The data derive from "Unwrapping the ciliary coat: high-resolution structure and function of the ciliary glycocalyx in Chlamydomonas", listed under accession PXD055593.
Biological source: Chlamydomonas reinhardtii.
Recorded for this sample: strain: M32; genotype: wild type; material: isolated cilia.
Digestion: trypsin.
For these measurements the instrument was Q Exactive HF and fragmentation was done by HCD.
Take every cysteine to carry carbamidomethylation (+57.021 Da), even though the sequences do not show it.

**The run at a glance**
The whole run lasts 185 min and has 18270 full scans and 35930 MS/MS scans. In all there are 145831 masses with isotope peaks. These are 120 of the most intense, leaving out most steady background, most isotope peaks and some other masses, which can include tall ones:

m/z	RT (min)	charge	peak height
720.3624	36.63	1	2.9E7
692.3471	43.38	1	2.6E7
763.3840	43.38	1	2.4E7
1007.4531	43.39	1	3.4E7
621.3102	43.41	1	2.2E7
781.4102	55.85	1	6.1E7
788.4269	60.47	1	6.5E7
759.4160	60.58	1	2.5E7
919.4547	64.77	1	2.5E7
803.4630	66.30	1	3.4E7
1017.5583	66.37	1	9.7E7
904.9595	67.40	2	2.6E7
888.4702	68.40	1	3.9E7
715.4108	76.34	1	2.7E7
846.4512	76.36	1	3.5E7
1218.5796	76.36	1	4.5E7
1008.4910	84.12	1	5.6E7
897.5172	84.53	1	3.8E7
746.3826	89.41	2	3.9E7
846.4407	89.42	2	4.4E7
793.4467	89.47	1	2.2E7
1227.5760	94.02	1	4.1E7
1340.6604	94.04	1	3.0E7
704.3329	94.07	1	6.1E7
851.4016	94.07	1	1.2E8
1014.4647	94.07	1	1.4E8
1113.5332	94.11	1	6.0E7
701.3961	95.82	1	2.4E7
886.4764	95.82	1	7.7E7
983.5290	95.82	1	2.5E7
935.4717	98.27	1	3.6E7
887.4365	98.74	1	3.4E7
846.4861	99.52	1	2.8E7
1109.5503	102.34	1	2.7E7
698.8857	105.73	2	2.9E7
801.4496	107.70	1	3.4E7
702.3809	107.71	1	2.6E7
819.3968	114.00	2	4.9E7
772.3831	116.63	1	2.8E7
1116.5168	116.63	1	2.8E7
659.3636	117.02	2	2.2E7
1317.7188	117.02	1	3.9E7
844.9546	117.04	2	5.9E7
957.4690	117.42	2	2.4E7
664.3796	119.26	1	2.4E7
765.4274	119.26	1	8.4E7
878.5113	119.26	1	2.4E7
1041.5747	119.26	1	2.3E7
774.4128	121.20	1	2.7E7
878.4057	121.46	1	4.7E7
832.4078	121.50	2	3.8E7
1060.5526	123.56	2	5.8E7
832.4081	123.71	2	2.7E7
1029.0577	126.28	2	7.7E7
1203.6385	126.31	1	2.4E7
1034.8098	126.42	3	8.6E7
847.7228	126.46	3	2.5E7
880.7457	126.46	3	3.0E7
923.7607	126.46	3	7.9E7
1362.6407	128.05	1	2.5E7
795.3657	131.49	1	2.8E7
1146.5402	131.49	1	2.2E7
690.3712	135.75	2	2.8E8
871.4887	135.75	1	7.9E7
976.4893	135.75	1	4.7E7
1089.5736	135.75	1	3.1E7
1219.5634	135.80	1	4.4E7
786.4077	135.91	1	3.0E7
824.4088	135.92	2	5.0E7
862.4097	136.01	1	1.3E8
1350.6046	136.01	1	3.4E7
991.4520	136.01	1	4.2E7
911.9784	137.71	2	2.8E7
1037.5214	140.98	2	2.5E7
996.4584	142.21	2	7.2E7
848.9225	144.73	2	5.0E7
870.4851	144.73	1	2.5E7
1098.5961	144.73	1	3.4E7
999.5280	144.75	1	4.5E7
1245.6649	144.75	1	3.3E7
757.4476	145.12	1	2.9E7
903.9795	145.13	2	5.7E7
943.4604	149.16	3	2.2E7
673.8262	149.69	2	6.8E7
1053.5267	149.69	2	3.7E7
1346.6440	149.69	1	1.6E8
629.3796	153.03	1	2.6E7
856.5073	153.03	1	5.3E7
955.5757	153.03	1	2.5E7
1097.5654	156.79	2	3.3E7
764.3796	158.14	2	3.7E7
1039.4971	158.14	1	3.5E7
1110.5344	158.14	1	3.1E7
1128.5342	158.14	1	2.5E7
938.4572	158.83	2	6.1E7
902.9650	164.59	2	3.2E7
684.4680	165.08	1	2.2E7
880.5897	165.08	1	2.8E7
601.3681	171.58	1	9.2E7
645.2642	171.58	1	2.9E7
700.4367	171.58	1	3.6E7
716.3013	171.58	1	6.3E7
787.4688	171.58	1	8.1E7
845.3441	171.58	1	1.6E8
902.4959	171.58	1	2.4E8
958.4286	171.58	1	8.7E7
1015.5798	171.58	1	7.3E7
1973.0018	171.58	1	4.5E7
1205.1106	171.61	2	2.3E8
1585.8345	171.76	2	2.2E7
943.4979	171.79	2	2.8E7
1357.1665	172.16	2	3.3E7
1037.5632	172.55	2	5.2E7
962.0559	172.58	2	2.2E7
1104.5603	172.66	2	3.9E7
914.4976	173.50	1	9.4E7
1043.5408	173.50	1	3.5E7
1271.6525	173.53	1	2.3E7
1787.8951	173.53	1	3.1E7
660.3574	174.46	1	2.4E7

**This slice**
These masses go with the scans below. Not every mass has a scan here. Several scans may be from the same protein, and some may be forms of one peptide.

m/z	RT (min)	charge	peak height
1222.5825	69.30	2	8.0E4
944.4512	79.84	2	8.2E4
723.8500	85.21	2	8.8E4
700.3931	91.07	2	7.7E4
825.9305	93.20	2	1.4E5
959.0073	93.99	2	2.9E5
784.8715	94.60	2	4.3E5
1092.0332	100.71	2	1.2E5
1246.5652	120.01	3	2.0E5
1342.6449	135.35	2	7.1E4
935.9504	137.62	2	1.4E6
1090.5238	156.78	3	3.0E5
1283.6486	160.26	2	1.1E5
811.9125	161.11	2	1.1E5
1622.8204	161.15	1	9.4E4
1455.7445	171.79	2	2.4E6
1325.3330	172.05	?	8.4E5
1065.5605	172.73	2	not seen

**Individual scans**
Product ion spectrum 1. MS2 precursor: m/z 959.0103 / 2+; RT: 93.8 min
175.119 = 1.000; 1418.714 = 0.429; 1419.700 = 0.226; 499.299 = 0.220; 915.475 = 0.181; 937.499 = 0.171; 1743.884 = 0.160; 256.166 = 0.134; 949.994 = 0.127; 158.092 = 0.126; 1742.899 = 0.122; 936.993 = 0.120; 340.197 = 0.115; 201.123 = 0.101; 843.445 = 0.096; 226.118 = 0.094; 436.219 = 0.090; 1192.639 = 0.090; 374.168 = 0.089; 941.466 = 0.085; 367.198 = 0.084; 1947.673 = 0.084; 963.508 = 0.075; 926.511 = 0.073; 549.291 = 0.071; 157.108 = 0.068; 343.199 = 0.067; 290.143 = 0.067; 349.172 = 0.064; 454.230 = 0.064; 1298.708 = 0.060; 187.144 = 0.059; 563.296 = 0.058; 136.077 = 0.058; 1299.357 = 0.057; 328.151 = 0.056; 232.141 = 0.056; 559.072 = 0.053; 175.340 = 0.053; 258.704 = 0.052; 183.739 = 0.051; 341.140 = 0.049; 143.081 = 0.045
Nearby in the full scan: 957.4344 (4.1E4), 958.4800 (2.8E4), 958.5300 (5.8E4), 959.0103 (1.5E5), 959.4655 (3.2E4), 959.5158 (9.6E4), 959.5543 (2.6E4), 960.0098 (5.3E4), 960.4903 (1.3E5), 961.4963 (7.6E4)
Best hit: AALSRPETQSTLASLTDR
How sure: probable, 90%
Lower-ranked matches: nothing close
Assigned peaks: 175.119 is y1+; 290.143 is y2+; 963.508 is y9+; 1192.639 is y11+; 1418.714 is y13+; 143.081 is b2+; 256.166 is b3+; 343.199 is b4+; 499.299 is b5+; 1742.899 is b17+; 157.108 is y1-H2O+; 158.092 is y1-NH3+; 374.168 is y3-NH3+; 949.994 is p-H2O++; 201.123 is LS internal; 328.151 is PET internal

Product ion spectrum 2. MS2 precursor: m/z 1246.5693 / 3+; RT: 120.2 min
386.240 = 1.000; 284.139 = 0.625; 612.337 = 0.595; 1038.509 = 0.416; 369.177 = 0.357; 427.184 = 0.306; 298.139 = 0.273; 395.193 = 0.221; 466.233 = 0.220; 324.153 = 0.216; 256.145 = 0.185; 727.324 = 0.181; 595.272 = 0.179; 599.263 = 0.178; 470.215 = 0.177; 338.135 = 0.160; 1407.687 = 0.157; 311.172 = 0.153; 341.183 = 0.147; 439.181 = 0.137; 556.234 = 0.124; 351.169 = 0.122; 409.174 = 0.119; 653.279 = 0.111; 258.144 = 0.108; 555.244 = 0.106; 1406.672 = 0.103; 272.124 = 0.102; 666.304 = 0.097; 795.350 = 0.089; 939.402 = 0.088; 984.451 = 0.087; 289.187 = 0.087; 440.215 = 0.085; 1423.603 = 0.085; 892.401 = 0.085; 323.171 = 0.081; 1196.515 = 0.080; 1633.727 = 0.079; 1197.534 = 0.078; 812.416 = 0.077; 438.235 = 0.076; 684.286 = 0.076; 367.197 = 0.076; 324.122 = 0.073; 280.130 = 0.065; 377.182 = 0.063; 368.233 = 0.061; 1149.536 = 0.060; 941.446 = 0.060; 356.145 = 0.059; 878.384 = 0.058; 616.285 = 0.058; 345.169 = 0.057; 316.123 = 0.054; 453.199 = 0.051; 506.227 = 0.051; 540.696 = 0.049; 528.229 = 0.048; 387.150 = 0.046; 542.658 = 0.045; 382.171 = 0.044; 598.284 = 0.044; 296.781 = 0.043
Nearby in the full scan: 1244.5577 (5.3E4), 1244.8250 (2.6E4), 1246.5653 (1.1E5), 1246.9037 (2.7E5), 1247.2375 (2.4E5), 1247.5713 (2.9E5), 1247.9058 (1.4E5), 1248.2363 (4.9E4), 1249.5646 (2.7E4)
Best hit: EKPWWEQPDPEPAAAEDEPEPAAEPEAEPEPAAK
How sure: probable, 90%
Lower-ranked matches: nothing close
Assigned peaks: 289.187 is y3+; 386.240 is y4+; 612.337 is y6+; 812.416 is y8+; 941.446 is y9+; 1038.509 is y10+; 1406.672 is y14+; 258.144 is b2+; 984.451 is b7+; 1196.515 is b9+; 1149.536 is y11-H2O+; 272.124 is AAE internal; 280.130 is EPA-H2O internal; 298.139 is EPA internal; 311.172 is PAAA internal; 324.153 is PEP internal; 338.135 is EPE-H2O internal; 356.145 is EPE internal; 369.177 is EPAA internal; 387.150 is AAED internal; 395.193 is PEPA internal; 427.184 is AEPE internal; 439.181 is PDPE internal; 440.215 is PAAAE internal; 453.199 is EPEP internal; 470.215 is PWW internal; 595.272 is PEPAAE internal; 599.263 is PWWE internal; 653.279 is PEAEPE internal; 1407.687 is y14+ isotope

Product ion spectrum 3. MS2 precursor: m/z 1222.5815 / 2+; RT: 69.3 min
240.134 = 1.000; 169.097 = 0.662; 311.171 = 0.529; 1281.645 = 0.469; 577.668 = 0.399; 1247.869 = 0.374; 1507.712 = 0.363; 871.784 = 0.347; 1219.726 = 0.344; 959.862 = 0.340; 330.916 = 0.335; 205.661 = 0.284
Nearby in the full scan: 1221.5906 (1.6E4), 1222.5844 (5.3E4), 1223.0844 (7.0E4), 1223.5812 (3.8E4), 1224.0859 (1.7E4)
Best hit: PAAAAEPEAEPEPAPKEEDEPAAK
How sure: uncertain, 60%
Lower-ranked matches: anything else, uncertain, 40%
Assigned peaks: 169.097 is b2+; 240.134 is b3+; 311.171 is b4+

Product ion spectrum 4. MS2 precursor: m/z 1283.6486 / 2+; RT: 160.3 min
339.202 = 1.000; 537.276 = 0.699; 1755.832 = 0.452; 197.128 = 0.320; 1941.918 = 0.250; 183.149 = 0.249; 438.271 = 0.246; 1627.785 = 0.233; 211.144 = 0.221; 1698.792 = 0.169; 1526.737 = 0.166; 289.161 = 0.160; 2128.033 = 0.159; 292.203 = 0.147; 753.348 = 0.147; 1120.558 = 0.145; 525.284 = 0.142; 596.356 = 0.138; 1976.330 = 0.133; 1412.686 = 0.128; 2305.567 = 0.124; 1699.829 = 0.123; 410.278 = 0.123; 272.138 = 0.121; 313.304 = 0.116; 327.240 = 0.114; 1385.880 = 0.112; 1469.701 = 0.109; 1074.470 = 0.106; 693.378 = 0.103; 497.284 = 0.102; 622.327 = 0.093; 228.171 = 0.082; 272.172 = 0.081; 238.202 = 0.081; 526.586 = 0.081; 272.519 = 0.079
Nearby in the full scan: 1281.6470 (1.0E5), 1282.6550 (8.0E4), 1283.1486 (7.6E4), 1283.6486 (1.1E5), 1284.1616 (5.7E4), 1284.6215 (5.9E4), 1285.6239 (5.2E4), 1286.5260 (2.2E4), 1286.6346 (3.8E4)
Best hit: VPLQWSVGATGGPLQSAYTDTFGGR as its M+1 isotope
How sure: secure, 99%
Lower-ranked matches: nothing close
Assigned peaks: 289.161 is y3+; 537.276 is y5+; 753.348 is y7+; 1074.470 is y10+; 1412.686 is y13+; 1469.701 is y14+; 1526.737 is y15+; 1627.785 is y16+; 1698.792 is y17+; 1755.832 is y18+; 1941.918 is y20+; 2128.033 is y21+; 197.128 is b2+; 438.271 is b4+; 272.138 is y3-NH3+; 292.203 is b3-H2O+; 693.378 is b6-H2O+; 410.278 is a4+; 183.149 is PL-CO internal; 211.144 is PL internal; 339.202 is PLQ internal; 525.284 is PLQW internal

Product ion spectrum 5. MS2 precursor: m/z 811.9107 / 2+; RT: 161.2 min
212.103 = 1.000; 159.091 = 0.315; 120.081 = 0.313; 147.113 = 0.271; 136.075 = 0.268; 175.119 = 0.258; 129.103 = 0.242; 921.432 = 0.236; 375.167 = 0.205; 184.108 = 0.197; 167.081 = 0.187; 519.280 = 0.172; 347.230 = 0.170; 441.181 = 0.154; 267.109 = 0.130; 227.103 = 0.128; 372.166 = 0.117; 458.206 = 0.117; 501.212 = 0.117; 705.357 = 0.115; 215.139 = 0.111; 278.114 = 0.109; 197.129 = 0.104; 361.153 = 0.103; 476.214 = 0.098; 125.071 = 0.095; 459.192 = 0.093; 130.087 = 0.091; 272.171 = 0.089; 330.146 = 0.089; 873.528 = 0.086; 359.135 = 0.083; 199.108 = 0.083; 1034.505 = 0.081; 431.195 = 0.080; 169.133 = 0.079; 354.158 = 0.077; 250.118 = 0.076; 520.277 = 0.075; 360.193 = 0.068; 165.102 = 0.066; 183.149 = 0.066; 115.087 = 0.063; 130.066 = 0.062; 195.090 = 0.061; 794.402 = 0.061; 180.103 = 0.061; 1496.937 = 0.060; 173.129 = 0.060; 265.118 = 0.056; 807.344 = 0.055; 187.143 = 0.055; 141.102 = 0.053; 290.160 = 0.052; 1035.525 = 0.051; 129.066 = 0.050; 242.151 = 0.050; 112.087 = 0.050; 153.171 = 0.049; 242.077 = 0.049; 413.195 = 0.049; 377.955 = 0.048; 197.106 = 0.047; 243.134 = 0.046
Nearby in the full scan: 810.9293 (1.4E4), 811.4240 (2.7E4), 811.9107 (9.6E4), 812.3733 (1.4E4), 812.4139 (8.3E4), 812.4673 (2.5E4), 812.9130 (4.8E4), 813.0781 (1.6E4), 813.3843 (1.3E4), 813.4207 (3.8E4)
Best hit: PNYTLISEWGDSLK
How sure: secure, 99%
Lower-ranked matches: nothing close
Assigned peaks: 147.113 is y1+; 347.230 is y3+; 519.280 is y5+; 705.357 is y6+; 921.432 is y8+; 212.103 is b2+; 375.167 is b3+; 476.214 is b4+; 129.103 is y1-H2O+; 130.087 is y1-NH3+; 458.206 is b4-H2O+; 459.192 is b4-NH3+; 184.108 is a2+; 187.143 is TL-CO internal; 197.129 is TL-H2O internal; 215.139 is TL internal; 250.118 is NY-CO internal; 265.118 is YT internal; 278.114 is NY internal; 359.135 is WGD internal; 136.075 is imm(Y); 159.091 is imm(W)

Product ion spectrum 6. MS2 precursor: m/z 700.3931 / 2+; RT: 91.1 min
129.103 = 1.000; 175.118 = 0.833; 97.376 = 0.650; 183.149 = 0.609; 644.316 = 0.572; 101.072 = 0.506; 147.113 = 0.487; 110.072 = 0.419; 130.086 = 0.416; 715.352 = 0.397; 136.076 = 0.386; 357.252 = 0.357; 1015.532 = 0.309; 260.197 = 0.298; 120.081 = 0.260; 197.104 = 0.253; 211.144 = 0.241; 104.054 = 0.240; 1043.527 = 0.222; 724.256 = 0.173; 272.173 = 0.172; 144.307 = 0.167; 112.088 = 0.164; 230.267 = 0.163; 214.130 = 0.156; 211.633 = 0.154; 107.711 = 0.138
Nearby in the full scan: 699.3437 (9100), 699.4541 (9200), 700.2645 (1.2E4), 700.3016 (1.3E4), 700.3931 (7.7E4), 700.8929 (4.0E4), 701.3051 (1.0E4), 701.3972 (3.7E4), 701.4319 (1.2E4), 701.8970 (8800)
Best hit: GRPAFDAISQPLK
How sure: secure, 98%
Lower-ranked matches: nothing close
Assigned peaks: 147.113 is y1+; 260.197 is y2+; 357.252 is y3+; 214.130 is b2+; 644.316 is b6+; 715.352 is b7+; 1043.527 is b10+; 129.103 is y1-H2O+; 130.086 is y1-NH3+; 197.104 is b2-NH3+; 1015.532 is a10+; 101.072 is imm(Q); 112.088 is imm(R-NH3); 120.081 is imm(F)

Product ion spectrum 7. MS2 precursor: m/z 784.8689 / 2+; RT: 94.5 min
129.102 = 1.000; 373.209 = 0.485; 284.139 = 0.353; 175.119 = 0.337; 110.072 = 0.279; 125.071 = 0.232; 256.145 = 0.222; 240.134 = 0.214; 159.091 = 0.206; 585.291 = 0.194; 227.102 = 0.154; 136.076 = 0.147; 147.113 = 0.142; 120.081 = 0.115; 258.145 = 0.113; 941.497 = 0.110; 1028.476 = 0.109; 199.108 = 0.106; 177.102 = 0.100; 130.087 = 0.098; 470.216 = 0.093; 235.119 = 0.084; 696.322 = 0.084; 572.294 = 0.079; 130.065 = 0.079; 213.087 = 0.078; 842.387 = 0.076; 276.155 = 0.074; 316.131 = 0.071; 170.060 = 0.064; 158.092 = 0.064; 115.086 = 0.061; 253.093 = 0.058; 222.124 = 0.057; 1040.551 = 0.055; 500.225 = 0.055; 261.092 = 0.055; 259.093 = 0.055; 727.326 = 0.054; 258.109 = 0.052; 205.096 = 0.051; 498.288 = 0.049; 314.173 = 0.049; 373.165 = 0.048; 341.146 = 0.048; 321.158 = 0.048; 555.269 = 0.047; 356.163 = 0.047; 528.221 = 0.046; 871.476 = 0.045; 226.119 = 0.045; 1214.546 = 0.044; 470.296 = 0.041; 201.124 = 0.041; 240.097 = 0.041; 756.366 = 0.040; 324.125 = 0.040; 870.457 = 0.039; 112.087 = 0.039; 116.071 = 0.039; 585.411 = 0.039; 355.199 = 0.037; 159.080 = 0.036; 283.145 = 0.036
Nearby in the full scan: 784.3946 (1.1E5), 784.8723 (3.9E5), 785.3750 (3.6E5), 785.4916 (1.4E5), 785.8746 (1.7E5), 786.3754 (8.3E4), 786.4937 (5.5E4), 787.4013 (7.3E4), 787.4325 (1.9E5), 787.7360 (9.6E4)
Best hit: EKPWWEQPDPEK
How sure: probable, 90%
Lower-ranked matches: nothing close
Assigned peaks: 147.113 is y1+; 276.155 is y2+; 373.209 is y3+; 585.291 is y5+; 842.387 is y7+; 1028.476 is y8+; 1214.546 is y9+; 258.145 is b2+; 355.199 is b3+; 129.102 is y1-H2O+; 130.087 is y1-NH3+; 696.322 is y6-NH3+; 240.134 is b2-H2O+; 341.146 is QPD internal; 470.216 is PWW internal; 159.091 is imm(W)

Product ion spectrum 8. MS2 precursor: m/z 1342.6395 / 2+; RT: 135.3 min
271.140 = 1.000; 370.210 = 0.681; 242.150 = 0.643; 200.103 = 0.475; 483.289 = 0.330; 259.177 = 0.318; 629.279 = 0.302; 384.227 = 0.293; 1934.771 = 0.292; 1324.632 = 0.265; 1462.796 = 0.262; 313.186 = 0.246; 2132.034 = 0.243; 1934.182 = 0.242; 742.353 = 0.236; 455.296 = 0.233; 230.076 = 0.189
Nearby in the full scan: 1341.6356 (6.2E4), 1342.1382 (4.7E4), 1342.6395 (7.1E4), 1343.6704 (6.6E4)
Best hit: unknown

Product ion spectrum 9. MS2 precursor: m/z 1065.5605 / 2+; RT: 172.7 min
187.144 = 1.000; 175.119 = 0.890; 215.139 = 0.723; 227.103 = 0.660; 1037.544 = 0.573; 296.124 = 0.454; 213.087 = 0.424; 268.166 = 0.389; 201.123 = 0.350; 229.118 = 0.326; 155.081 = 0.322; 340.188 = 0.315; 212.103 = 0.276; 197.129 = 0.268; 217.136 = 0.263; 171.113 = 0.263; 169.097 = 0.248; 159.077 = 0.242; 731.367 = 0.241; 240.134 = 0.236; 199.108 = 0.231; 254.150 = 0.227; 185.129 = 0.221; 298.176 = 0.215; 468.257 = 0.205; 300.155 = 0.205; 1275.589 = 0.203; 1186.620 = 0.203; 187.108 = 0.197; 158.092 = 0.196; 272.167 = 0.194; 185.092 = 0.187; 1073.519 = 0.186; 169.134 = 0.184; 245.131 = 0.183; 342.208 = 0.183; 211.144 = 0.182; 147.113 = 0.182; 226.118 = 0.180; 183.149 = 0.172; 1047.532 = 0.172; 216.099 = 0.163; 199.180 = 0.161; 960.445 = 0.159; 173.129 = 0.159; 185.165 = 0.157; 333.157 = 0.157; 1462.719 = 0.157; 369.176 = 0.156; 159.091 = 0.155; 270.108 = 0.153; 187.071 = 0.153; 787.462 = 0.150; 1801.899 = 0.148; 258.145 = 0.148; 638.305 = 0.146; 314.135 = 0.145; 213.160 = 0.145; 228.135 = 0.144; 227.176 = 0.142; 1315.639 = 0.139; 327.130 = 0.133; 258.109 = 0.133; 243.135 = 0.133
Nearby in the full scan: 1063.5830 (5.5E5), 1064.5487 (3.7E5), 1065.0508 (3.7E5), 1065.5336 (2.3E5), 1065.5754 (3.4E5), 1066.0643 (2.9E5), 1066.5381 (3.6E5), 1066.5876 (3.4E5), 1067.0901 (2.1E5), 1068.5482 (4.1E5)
Best hit: TILPELFELLNDEEVQAR as its M+1 isotope
How sure: secure, 99%
Lower-ranked matches: nothing close
Assigned peaks: 175.119 is y1+; 731.367 is y6+; 960.445 is y8+; 1073.519 is y9+; 1186.620 is y10+; 1315.639 is y11+; 1462.719 is y12+; 1801.899 is y15+; 215.139 is b2+; 158.092 is y1-NH3+; 197.129 is b2-H2O+; 187.144 is a2+; 340.188 is LPE internal

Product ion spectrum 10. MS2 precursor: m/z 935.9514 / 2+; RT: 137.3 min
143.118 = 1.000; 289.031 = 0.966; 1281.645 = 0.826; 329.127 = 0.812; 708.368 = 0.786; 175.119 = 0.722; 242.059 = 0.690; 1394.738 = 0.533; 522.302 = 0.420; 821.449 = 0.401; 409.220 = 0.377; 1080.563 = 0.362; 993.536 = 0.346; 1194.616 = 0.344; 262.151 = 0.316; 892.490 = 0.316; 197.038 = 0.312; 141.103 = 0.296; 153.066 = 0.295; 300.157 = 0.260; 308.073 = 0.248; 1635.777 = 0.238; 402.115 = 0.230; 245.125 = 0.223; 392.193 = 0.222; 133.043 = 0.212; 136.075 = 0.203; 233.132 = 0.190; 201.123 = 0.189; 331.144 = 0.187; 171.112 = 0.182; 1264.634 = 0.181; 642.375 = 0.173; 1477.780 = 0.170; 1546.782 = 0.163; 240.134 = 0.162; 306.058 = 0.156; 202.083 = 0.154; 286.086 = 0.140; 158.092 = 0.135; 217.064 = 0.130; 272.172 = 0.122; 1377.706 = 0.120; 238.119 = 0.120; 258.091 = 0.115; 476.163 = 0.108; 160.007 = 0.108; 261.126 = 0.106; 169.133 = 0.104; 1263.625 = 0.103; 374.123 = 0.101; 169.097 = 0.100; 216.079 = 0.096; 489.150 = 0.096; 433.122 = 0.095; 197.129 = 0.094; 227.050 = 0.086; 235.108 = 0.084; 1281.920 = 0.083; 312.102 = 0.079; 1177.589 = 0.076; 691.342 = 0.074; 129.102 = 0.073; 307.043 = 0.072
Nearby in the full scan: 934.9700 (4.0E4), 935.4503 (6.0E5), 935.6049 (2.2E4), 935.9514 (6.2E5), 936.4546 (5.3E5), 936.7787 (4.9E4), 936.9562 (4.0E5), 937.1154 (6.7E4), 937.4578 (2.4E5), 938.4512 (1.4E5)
Best hit: not identified
Several fragments fit a peptide of similar m/z: AVCM(+15.99)ISNSTAIGEIFSR (2+), giving 171.112 is b2+; 175.119 is y1+; 262.151 is y2+; 331.144 is b3+; 409.220 is y3+; 522.302 is y4+; 708.368 is y6+; 821.449 is y7+; 892.490 is y8+; 993.536 is y9+; 1080.563 is y10+; 1194.616 is y11+; 1281.645 is y12+

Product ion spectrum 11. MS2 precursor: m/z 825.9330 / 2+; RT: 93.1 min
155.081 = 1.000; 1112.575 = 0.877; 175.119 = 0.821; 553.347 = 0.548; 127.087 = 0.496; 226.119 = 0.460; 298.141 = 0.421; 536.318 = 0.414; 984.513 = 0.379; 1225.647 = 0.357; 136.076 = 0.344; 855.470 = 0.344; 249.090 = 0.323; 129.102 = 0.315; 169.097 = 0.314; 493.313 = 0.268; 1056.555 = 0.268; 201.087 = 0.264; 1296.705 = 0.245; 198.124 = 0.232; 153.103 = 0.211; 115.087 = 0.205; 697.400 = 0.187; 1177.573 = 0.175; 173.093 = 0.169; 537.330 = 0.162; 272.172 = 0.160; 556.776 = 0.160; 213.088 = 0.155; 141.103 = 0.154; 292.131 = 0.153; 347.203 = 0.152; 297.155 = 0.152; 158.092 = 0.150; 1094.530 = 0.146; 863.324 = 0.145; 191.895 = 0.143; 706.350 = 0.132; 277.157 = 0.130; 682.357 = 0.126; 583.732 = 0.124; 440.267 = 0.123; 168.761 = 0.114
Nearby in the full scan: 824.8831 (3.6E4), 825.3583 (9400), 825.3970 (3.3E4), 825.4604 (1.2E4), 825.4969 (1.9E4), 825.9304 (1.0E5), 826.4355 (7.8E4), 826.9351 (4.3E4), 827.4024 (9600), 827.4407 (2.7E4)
Best hit: GPAEALGAEASGSPPLAR
How sure: secure, 99%
Lower-ranked matches: nothing close
Assigned peaks: 175.119 is y1+; 553.347 is y5+; 697.400 is y7+; 855.470 is y9+; 984.513 is y10+; 1112.575 is y12+; 1225.647 is y13+; 1296.705 is y14+; 155.081 is b2+; 226.119 is b3+; 158.092 is y1-NH3+; 536.318 is y5-NH3+; 127.087 is a2+; 198.124 is a3+; 141.103 is PA-CO internal; 169.097 is PA internal; 173.093 is AE-CO internal; 201.087 is AE internal; 298.141 is PAE internal

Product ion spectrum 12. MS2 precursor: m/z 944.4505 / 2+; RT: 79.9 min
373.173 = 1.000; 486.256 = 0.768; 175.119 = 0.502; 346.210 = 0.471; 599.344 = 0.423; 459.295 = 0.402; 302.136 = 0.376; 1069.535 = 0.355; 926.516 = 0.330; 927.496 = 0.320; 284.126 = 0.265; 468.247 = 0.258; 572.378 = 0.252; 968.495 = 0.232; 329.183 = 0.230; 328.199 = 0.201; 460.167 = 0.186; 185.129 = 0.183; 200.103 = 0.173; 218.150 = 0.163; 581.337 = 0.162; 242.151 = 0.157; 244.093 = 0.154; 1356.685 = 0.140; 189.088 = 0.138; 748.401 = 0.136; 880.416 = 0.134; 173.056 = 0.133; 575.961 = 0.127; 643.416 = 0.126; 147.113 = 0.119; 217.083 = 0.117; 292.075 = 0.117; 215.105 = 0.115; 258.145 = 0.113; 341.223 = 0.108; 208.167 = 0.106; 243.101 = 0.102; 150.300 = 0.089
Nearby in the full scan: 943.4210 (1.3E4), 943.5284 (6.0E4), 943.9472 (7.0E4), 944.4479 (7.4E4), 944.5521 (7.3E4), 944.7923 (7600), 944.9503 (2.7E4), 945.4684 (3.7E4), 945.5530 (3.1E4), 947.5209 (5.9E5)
Best hit: DTDGAASTVTGYTAATSAAR as its M+1 isotope
How sure: probable, 90%
Lower-ranked matches: nothing close
Assigned peaks: 175.119 is y1+; 748.401 is y8+; 968.495 is y10+; 1069.535 is y11+; 1356.685 is y14+; 217.083 is b2+; 460.167 is b5+; 189.088 is a2+

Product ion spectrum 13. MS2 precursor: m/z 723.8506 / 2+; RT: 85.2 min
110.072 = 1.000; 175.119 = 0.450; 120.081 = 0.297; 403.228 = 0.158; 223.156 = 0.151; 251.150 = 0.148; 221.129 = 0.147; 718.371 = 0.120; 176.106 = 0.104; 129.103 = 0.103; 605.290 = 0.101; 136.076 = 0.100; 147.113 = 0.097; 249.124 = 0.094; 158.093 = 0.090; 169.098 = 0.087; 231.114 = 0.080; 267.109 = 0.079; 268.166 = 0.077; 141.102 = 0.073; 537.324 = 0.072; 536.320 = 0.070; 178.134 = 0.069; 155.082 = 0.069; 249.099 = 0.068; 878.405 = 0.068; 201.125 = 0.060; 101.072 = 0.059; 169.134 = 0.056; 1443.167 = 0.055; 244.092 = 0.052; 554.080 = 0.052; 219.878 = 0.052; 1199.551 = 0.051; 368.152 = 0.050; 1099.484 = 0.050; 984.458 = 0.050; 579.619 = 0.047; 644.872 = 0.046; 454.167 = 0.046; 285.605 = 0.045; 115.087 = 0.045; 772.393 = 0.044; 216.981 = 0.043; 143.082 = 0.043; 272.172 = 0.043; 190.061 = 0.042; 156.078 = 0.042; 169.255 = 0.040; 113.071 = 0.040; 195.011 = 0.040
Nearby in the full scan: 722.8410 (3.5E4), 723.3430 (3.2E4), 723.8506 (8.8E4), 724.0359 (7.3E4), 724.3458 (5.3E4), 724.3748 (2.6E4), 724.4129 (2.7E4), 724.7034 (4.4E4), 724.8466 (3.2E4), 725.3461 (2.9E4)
Best hit: FTVDEHLSDVER
How sure: secure, 99%
Lower-ranked matches: nothing close
Assigned peaks: 175.119 is y1+; 403.228 is y3+; 605.290 is y5+; 718.371 is y6+; 984.458 is y8+; 1099.484 is y9+; 249.124 is b2+; 158.093 is y1-NH3+; 231.114 is b2-H2O+; 221.129 is a2+; 223.156 is HL-CO internal; 249.099 is EH-H2O internal; 251.150 is HL internal; 267.109 is EH internal; 110.072 is imm(H); 120.081 is imm(F)

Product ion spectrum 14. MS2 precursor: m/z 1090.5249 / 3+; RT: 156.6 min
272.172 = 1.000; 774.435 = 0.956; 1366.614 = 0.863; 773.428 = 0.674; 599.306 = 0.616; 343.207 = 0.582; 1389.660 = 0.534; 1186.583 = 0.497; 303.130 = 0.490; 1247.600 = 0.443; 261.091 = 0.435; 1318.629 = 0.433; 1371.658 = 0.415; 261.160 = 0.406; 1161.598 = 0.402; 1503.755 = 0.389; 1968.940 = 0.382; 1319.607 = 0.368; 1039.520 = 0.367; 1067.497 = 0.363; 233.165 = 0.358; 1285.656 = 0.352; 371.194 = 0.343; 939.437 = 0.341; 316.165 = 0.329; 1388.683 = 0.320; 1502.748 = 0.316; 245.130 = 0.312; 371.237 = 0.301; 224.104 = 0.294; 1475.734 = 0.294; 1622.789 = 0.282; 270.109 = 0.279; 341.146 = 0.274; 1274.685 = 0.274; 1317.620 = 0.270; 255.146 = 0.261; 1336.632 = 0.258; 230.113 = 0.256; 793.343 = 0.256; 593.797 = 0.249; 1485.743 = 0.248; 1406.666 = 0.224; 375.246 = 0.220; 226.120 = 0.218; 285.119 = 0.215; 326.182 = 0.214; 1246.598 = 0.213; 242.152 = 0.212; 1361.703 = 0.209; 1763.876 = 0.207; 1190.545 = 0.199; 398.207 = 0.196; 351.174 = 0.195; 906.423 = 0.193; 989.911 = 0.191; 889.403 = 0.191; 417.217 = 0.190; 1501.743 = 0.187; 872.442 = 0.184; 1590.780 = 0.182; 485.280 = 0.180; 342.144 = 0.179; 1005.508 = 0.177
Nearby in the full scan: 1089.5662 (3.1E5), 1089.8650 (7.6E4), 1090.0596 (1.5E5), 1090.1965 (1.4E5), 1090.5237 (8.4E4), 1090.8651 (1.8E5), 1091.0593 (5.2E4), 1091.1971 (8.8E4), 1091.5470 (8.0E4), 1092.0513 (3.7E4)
Best hit: ESAATGAADPFAPLPSGHDNSLGVVLTQEMER as its M+2 isotope
How sure: probable, 90%
Lower-ranked matches: nothing close
Assigned peaks: 793.343 is y6+; 906.423 is y7+; 1005.508 is y8+; 1161.598 is y10+; 1274.685 is y11+; 1361.703 is y12+; 1475.734 is y13+; 1590.780 is y14+; 1968.940 is y18+; 1247.600 is y23++; 889.403 is y7-NH3+; 270.109 is b3-H2O+; 341.146 is b4-H2O+

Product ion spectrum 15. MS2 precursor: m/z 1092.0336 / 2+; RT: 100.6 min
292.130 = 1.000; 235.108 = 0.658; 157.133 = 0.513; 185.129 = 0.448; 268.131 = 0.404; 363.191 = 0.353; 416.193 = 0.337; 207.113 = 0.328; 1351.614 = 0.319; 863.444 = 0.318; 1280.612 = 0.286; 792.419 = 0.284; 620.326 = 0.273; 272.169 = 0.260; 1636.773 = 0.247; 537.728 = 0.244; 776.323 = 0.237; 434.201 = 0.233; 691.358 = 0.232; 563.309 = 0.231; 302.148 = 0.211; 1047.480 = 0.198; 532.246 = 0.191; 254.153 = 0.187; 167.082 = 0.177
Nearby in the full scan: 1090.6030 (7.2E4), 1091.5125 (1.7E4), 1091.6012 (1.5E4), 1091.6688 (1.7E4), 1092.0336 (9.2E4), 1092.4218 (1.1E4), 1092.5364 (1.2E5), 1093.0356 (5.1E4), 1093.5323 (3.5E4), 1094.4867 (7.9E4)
Best hit: AISFGAPSTASGSADATAGSITDK
How sure: probable, 90%
Lower-ranked matches: nothing close
Assigned peaks: 363.191 is y3+; 563.309 is y5+; 620.326 is y6+; 691.358 is y7+; 792.419 is y8+; 863.444 is y9+; 1280.612 is y14+; 1351.614 is y15+; 1636.773 is y18+; 185.129 is b2+; 254.153 is b3-H2O+; 157.133 is a2+; 207.113 is SF-CO internal; 235.108 is SF internal; 292.130 is SFG internal

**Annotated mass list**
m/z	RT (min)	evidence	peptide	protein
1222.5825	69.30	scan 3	PAAAAEPEAEPEPAPKEEDEPAAK (uncertain)	Uncharacterized protein (A0A2K3DDM6), if the peptide is right
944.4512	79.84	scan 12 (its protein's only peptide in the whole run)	DTDGAASTVTGYTAATSAAR as its M+1 isotope	AAA+ ATPase domain-containing protein (A0A2K3DN16) (rests on one peptide)
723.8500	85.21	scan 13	FTVDEHLSDVER	Uncharacterized protein (A0A2K3D3I5)
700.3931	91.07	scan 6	GRPAFDAISQPLK	Uncharacterized protein (A0A2K3D3I5)
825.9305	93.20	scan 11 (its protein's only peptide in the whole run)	GPAEALGAEASGSPPLAR	AAA+ ATPase domain-containing protein (A0A2K3DN16) (rests on one peptide)
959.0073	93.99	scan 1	AALSRPETQSTLASLTDR	Flagellar associated protein (A0A2K3CT22)
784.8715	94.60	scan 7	EKPWWEQPDPEK	Uncharacterized protein (A0A2K3DDM6)
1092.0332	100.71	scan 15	AISFGAPSTASGSADATAGSITDK	Flagellar associated protein (A0A2K3CT22)
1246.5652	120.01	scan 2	EKPWWEQPDPEPAAAEDEPEPAAEPEAEPEPAAK	Uncharacterized protein (A0A2K3DDM6)
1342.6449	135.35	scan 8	unassigned	-
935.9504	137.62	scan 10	unassigned	-
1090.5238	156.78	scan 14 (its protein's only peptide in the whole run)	ESAATGAADPFAPLPSGHDNSLGVVLTQEMER as its M+2 isotope	AAA+ ATPase domain-containing protein (A0A2K3DN16) (rests on one peptide)
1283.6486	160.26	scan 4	VPLQWSVGATGGPLQSAYTDTFGGR as its M+1 isotope	Flagellar associated protein (A0A2K3CT22)
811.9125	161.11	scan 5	PNYTLISEWGDSLK	Flagellar associated protein (A0A2K3CT22)
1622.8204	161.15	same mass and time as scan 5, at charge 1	PNYTLISEWGDSLK	Flagellar associated protein (A0A2K3CT22)
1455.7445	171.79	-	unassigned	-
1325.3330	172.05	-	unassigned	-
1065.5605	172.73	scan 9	TILPELFELLNDEEVQAR as its M+1 isotope	Uncharacterized protein (A0A2K3D3I5)

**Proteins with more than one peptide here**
- Scans 1, 4, 5 and 15: 4 peptides of Flagellar associated protein (CHLRE_16g654150v5, A0A2K3CT22). These scans cover residues 101-118, 177-200, 269-282 and 500-524 of its 699 residues.
- Scans 2 and 7: 2 peptides of Uncharacterized protein (CHLRE_09g389150v5, A0A2K3DDM6). These scans cover residues 1000-1045 of its 1287 residues. Scan 3 may belong here too.
- Scans 6, 9 and 13: 3 peptides of Uncharacterized protein (CHLRE_12g497000v5, A0A2K3D3I5). These scans cover residues 36-47, 75-87 and 241-258 of its 948 residues.
- Scans 11, 12 and 14: 3 peptides of AAA+ ATPase domain-containing protein (CHLRE_06g265950v5, A0A2K3DN16). These scans cover residues 584-603, 2455-2472 and 5096-5127 of its 5593 residues.